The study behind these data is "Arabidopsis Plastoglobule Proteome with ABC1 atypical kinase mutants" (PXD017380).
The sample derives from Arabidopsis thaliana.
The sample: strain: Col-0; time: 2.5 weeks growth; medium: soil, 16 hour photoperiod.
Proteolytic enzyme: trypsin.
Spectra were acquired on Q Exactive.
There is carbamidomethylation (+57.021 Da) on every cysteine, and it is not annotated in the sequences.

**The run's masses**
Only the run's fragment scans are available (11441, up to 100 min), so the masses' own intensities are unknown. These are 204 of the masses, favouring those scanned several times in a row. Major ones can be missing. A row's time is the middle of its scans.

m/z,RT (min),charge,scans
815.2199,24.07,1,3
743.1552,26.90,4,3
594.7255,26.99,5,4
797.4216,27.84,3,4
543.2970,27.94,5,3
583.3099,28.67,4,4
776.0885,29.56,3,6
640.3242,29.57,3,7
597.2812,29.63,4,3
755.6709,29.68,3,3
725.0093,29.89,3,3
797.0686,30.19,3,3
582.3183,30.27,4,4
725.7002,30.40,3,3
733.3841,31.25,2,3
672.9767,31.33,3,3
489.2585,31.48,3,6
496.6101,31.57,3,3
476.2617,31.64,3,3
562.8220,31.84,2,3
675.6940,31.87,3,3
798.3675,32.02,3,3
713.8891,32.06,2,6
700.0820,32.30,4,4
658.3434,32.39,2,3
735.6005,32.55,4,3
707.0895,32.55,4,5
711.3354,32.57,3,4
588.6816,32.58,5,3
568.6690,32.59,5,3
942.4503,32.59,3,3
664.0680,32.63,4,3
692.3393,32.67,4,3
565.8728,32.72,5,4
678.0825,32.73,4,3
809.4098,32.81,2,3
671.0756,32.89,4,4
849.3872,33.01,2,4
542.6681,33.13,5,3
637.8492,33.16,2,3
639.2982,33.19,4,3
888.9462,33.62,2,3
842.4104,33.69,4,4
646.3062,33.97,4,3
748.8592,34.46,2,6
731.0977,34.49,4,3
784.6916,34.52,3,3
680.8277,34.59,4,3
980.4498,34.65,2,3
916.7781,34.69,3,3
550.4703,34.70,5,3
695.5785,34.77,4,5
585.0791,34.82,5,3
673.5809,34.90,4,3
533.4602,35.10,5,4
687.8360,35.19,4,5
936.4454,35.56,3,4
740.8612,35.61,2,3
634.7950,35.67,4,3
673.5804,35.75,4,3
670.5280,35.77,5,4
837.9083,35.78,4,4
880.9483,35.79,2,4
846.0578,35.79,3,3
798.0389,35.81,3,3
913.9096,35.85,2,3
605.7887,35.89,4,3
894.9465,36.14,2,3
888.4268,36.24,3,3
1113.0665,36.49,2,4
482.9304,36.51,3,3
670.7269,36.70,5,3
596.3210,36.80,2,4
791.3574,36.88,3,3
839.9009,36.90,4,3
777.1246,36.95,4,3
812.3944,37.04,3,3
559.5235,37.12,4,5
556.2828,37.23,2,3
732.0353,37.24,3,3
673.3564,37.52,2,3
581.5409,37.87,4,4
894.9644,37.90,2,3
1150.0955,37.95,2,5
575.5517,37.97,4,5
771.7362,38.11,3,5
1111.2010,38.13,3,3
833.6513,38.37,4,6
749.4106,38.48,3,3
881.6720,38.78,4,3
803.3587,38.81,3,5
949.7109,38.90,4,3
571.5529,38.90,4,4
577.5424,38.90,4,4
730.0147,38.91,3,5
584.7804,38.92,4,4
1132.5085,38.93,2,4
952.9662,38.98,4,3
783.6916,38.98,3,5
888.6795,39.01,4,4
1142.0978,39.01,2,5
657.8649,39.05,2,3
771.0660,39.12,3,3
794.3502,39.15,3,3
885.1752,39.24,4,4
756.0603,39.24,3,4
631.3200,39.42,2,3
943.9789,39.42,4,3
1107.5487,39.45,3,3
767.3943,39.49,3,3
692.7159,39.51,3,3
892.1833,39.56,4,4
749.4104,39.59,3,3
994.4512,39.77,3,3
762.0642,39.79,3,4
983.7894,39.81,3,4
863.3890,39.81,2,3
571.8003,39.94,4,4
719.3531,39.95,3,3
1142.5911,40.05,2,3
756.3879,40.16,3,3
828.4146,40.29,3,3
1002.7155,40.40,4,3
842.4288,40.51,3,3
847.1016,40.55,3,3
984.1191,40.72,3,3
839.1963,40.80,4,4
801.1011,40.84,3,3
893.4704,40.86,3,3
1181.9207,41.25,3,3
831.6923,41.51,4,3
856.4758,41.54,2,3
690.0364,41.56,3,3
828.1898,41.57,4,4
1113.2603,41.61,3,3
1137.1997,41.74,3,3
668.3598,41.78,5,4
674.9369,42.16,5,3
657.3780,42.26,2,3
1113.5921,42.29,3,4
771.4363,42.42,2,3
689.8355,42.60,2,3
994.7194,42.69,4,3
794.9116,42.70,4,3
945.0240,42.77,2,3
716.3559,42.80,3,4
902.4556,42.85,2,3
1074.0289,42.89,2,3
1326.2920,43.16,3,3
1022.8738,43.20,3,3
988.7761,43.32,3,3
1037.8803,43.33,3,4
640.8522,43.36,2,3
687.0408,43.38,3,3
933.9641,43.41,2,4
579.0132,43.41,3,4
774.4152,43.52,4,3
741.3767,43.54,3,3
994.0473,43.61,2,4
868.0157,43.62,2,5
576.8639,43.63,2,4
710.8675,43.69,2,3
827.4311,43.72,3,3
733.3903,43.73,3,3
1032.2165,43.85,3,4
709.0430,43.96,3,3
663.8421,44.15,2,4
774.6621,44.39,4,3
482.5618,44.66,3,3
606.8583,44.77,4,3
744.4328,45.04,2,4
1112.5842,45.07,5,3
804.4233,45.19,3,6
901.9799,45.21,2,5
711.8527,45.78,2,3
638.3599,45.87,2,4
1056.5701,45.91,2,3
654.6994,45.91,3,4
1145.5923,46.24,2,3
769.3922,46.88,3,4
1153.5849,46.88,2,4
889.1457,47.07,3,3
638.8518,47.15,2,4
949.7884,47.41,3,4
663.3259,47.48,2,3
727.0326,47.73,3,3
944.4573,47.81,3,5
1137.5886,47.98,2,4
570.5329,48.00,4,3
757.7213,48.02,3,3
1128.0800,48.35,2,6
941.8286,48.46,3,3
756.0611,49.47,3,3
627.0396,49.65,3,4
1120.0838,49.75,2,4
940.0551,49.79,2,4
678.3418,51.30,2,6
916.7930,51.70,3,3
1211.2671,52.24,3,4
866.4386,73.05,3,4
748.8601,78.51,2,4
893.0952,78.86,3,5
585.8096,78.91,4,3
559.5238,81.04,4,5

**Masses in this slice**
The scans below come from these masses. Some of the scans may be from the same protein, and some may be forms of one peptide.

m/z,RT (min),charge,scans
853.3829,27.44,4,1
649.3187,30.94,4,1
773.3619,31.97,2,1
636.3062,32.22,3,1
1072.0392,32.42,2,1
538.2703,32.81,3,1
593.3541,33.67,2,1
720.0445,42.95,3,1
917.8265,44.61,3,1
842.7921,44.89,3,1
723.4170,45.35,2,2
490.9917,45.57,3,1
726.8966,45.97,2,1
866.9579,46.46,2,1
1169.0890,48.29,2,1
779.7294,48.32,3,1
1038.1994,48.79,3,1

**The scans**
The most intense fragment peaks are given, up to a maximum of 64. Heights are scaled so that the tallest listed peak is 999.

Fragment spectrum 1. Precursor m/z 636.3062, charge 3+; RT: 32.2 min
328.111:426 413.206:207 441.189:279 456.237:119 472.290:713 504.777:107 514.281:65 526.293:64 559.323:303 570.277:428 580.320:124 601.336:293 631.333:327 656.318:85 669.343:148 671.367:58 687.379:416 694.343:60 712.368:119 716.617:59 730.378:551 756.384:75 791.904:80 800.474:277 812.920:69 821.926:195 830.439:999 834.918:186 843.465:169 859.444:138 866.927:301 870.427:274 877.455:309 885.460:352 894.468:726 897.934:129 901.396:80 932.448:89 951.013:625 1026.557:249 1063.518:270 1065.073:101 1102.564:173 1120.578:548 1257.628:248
Fragment annotation: 472.290 y4 | 601.336 y5 | 712.368 y6-H2O | 730.378 y6 | 843.465 y7 | 866.927 y15++ | 901.396 b9 | 1102.564 y10-H2O | 1120.578 y10 | 1257.628 y11
Putative IDs:
1. SSSM[Oxidation]IQHGGYLEEPSIR | 0.99
Protein: THO complex subunit 2 (THO2, F4IAT2)
Further peaks fit a co-eluting peptide: TTPDDIIQPTRPQPLNSVNSGHR/4 at m/z 636.58, with 456.237 y4 | 570.277 y5 | 756.384 b7 | 870.427 y8

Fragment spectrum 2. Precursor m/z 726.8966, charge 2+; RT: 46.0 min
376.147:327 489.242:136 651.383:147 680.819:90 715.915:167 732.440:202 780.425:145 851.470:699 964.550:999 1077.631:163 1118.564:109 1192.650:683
Fragment annotation: 376.147 b3 | 489.242 b4 | 651.383 y5 | 780.425 y6 | 851.470 y7 | 964.550 y8 | 1077.631 y9 | 1192.650 y10
Putative IDs:
1. M[Oxidation]LDILAEYLSLR | 0.99
Protein: Protein CHROMATIN REMODELING 5 (CHR5, F4IV99)

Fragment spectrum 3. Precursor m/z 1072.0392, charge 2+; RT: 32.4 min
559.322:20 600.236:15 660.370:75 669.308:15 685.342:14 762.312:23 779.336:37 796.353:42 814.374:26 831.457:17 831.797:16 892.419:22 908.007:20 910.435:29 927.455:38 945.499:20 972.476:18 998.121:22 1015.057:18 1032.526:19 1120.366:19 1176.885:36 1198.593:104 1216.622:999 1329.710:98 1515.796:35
Fragment annotation: 559.322 y5 | 660.370 y6 | 796.353 b8-H2O | 814.374 b8 | 910.435 b9-NH3 | 927.455 b9 | 945.499 y9 | 1032.526 y10 | 1216.622 y12 | 1329.710 y13
Putative IDs:
1. TIENNGGQIPSSDAVTNAQVK | 0.90
Protein: UDP-glucose:glycoprotein glucosyltransferase (UGGT, Q0WL80)

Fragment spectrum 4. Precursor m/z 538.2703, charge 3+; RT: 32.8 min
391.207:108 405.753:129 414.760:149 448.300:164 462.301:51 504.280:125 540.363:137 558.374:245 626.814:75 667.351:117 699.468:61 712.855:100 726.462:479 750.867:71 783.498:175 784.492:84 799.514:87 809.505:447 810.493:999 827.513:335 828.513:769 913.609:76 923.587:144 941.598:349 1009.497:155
Fragment annotation: 504.280 y4 | 626.814 y10++ | 667.351 y5 | 712.855 y12++ | 1009.497 y8
Putative IDs:
1. TSTADKDLNYLESR | 0.90
Protein: THO complex subunit 2 (THO2, F4IAT2)

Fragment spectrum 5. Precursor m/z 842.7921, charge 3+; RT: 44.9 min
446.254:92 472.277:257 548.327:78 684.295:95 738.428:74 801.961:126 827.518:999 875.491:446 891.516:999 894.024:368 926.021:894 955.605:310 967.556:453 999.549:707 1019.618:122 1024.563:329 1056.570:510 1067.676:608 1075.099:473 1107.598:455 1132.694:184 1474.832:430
Fragment annotation: 446.254 y7++ | 548.327 y4 | 801.961 y13++ | 827.518 y7-CH4SO | 875.491 y14++ | 891.516 y7 | 926.021 y15++ | 967.556 y16-CH4SO++ | 999.549 y16++ | 1019.618 y8 | 1056.570 y17++ | 1132.694 y9 | 1474.832 y12
Putative IDs:
1. AELTNFTFQNDILKPFVIIM[Oxidation]R | 0.99
Protein: Brefeldin A-inhibited guanine nucleotide-exchange protein 5 (BIG5, F4IXW2)

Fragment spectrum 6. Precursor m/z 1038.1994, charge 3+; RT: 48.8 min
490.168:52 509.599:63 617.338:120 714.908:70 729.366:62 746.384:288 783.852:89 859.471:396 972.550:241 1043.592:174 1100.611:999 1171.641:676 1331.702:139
Fragment annotation: 617.338 y5 | 746.384 y6 | 859.471 y7 | 972.550 y8 | 1043.592 y9 | 1100.611 y10 | 1171.641 y11
Putative IDs:
1. IIELNNNM[Oxidation]IDYSGFTSLAGALLENNTIR | 0.90
Protein: RNI-like superfamily protein (EMB2004, Q93ZV8)

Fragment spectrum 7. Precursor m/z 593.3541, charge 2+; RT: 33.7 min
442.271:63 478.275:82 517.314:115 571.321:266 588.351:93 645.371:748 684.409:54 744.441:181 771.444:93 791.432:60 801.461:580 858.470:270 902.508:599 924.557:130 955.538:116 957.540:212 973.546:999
Fragment annotation: 442.271 b5 | 478.275 y11-H2O++ | 517.314 y5 | 571.321 y6-NH3 | 588.351 y6 | 645.371 y7 | 744.441 y8 | 801.461 y9 | 902.508 y10 | 955.538 y11-H2O | 973.546 y11
Putative IDs:
1. VLATGVGAALSAR | 0.99
Protein: THO complex subunit 2 (THO2, F4IAT2)

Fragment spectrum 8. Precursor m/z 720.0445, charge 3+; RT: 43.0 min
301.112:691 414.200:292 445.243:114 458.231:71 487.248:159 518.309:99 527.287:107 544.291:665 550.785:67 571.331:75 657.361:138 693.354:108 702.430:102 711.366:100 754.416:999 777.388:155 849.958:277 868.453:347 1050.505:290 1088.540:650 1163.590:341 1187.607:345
Fragment annotation: 301.112 b3 | 414.200 b4 | 487.248 y5 | 527.287 b5 | 657.361 y7 | 711.366 b7-H2O | 754.416 y8 | 868.453 y9 | 1088.540 y11 | 1187.607 y12
Putative IDs:
1. DNAIITTLEVGYNPIGPDGAK | 0.90
Protein: RNI-like superfamily protein (EMB2004, Q93ZV8)

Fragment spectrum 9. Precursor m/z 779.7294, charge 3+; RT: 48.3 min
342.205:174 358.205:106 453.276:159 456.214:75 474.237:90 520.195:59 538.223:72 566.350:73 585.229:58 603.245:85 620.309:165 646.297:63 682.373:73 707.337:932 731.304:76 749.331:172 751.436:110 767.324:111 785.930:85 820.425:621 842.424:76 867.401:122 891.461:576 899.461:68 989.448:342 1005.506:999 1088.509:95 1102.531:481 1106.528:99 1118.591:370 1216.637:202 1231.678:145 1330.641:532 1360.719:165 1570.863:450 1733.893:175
Fragment annotation: 358.205 y3 | 453.276 internal-PLEL | 456.214 y4-NH3 | 538.223 b5 | 620.309 y5 | 707.337 y6 | 767.324 b7 | 785.930 y14++ | 820.425 y7 | 891.461 y8 | 1005.506 y9 | 1088.509 b10-H2O | 1118.591 y10 | 1231.678 y11 | 1360.719 y12 | 1570.863 y14
Putative IDs:
1. DASYTTQPLELLNALSFDNPK | 0.99
Protein: Brefeldin A-inhibited guanine nucleotide-exchange protein 5 (BIG5, F4IXW2)

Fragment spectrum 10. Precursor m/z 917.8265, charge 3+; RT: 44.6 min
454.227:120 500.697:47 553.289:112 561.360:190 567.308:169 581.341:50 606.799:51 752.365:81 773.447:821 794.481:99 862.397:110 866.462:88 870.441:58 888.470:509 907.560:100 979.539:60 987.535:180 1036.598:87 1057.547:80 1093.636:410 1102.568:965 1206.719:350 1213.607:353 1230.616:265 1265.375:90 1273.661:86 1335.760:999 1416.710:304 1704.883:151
Fragment annotation: 561.360 y5 | 606.799 y11-H2O++ | 773.447 y7 | 794.481 b7 | 870.441 y8-H2O | 888.470 y8 | 907.560 b8 | 987.535 y9 | 1036.598 b9 | 1093.636 b10 | 1102.568 y10 | 1206.719 b11 | 1213.607 y11-NH3 | 1230.616 y11 | 1335.760 b12 | 1416.710 y12
Putative IDs:
1. VKPVQEIIEGIEWQDVDPDLLTSK | 0.99
Protein: UDP-glucose:glycoprotein glucosyltransferase (UGGT, Q0WL80)

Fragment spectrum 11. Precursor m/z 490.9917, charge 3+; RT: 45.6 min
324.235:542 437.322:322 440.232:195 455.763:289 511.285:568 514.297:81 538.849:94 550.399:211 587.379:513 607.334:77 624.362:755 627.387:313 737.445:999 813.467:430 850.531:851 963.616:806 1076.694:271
Fragment annotation: 440.232 y3 | 538.849 y9++ | 550.399 internal-PLLLL | 587.379 y10++ | 607.334 y5-NH3 | 624.362 y5 | 737.445 y6 | 850.531 y7 | 963.616 y8 | 1076.694 y9
Putative IDs:
1. LAIPLLLLIAQHR | 0.99
Protein: THO complex subunit 2 (THO2, F4IAT2)

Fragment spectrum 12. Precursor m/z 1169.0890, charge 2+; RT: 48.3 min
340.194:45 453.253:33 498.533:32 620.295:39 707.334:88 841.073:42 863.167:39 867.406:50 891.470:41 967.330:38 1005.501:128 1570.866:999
The same neutral mass as scan 9, in a different charge state and at about the same time. Recurring here: that scan's y5, y6, y8, y9 and y14.
Fragment annotation: 620.295 y5 | 707.334 y6 | 891.470 y8 | 1005.501 y9 | 1570.866 y14
Putative IDs:
1. DASYTTQPLELLNALSFDNPK | 0.90
Protein: Brefeldin A-inhibited guanine nucleotide-exchange protein 5 (BIG5, F4IXW2)

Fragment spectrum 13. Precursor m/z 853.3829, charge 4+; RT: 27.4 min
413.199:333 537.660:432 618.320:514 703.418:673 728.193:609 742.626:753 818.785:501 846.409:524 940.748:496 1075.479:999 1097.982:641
Fragment annotation: 618.320 y5 | 846.409 y7 | 1075.479 y9
Putative IDs:
1. STTENNLHPGSDQPM[Oxidation]HQSSSAINDNNENTVR | 0.60
Protein: Uncharacterized protein (C24_LOCUS7997, A0A5S9WZ03), if the peptide is right

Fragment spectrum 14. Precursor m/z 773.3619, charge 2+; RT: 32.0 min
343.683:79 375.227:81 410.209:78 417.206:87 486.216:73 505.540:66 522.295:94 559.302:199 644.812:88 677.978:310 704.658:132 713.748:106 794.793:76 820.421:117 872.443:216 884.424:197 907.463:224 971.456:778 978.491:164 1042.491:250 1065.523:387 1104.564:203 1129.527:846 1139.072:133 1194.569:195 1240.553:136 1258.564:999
Fragment annotation: 375.227 y3 | 417.206 b4 | 486.216 b5-H2O | 522.295 y4 | 820.421 y7-CH4SO | 884.424 y7 | 907.463 y8-CH4SO | 971.456 y8 | 978.491 y9-CH4SO | 1042.491 y9 | 1065.523 y10-CH4SO | 1129.527 y10 | 1194.569 y11-CH4SO | 1240.553 y11-H2O | 1258.564 y11
Putative IDs:
1. TSVESASSQM[Oxidation]FIDK | 0.99
Protein: UDP-glucose:glycoprotein glucosyltransferase (UGGT, Q0WL80)

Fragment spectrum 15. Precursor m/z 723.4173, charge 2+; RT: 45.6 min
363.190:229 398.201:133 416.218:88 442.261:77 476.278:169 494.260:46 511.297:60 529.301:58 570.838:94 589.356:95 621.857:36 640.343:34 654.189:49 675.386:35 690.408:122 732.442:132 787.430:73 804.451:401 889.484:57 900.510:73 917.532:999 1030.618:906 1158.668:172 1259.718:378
Fragment annotation: 363.190 y3 | 398.201 b4-H2O | 416.218 b4 | 476.278 y4 | 511.297 b5-H2O | 529.301 b5 | 570.838 y10-H2O++ | 589.356 y5 | 621.857 y11-NH3++ | 690.408 y6 | 787.430 y7-NH3 | 804.451 y7 | 900.510 y8-NH3 | 917.532 y8 | 1030.618 y9 | 1158.668 y10 | 1259.718 y11
Putative IDs:
1. SVTQILNTLLSEK | 0.99
Protein: Uncharacterized protein (C24_LOCUS7997, A0A5S9WZ03)

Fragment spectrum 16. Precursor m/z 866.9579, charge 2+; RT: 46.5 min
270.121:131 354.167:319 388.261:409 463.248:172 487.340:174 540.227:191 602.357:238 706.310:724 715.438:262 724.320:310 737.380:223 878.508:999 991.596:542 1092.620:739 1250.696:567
Fragment annotation: 354.167 b3 | 388.261 y3 | 540.227 b5 | 602.357 y5 | 715.438 y6 | 724.320 b7-H2O | 878.508 y7 | 991.596 y8 | 1092.620 y9 | 1250.696 y11
Putative IDs:
1. [Gln->pyro-Glu]-QELEGTTIYLDVLQK | 0.99
Protein: Brefeldin A-inhibited guanine nucleotide-exchange protein 5 (BIG5, F4IXW2)

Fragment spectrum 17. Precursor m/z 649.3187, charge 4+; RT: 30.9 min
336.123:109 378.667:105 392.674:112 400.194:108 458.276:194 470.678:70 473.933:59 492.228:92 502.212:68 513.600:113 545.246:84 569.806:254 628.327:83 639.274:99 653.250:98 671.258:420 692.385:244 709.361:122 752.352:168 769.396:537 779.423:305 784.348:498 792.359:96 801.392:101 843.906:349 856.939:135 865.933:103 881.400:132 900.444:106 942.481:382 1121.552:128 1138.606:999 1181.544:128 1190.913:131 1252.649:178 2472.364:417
Fragment annotation: 392.674 b8++ | 458.276 y4 | 569.806 y10++ | 653.250 b7-H2O | 671.258 b7 | 692.385 y6 | 769.396 y14++ | 779.423 y7 | 784.348 b8 | 942.481 y8 | 1138.606 y10 | 1252.649 y11
Putative IDs:
1. GGHNASM[Oxidation]IVSSPSTNPVYSPHPSVR | 0.90
Protein: Uncharacterized protein (C24_LOCUS7997, A0A5S9WZ03)

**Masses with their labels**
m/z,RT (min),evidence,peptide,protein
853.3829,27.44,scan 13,STTENNLHPGSDQPM[Oxidation]HQSSSAINDNNENTVR (uncertain),"Uncharacterized protein (A0A5S9WZ03), if the peptide is right"
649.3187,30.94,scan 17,GGHNASM[Oxidation]IVSSPSTNPVYSPHPSVR,Uncharacterized protein (A0A5S9WZ03)
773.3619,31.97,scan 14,TSVESASSQM[Oxidation]FIDK,UGGT
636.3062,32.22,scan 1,SSSM[Oxidation]IQHGGYLEEPSIR,THO2
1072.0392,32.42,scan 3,TIENNGGQIPSSDAVTNAQVK,UGGT
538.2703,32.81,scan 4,TSTADKDLNYLESR,THO2
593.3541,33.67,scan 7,VLATGVGAALSAR,THO2
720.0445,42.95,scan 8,DNAIITTLEVGYNPIGPDGAK,RNI-like superfamily protein (Q93ZV8)
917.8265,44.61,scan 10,VKPVQEIIEGIEWQDVDPDLLTSK,UGGT
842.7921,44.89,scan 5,AELTNFTFQNDILKPFVIIM[Oxidation]R,BIG5
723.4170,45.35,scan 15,SVTQILNTLLSEK,Uncharacterized protein (A0A5S9WZ03)
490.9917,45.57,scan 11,LAIPLLLLIAQHR,THO2
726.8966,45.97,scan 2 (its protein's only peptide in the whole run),M[Oxidation]LDILAEYLSLR,CHR5 (rests on one peptide)
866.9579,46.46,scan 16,[Gln->pyro-Glu]-QELEGTTIYLDVLQK,BIG5
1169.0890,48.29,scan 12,DASYTTQPLELLNALSFDNPK,BIG5
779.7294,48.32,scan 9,DASYTTQPLELLNALSFDNPK,BIG5
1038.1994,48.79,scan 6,IIELNNNM[Oxidation]IDYSGFTSLAGALLENNTIR,RNI-like superfamily protein (Q93ZV8)

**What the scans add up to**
- Scans 1, 4, 7 and 11: 4 peptides of THO complex subunit 2 (THO2, F4IAT2). These scans cover residues 764-776, 1197-1209, 1374-1387 and 1750-1766 of its 1823 residues.
- Scans 3, 10 and 14: 3 peptides of UDP-glucose:glycoprotein glucosyltransferase (UGGT, Q0WL80). These scans cover residues 542-562, 850-863 and 946-969 of its 1613 residues.
- Scans 5, 9, 12 and 16: 3 peptides of Brefeldin A-inhibited guanine nucleotide-exchange protein 5 (BIG5, F4IXW2). These scans cover residues 1078-1098, 1382-1402 and 1609-1623 of its 1739 residues.
- Scans 6 and 8: 2 peptides of RNI-like superfamily protein (EMB2004, Q93ZV8). These scans cover residues 286-313 and 449-469 of its 605 residues.
- Scans 15 and 17: 2 peptides of Uncharacterized protein (C24_LOCUS7997, A0A5S9WZ03). These scans cover residues 1083-1107 and 2337-2349 of its 3858 residues. Scan 13 may belong here too.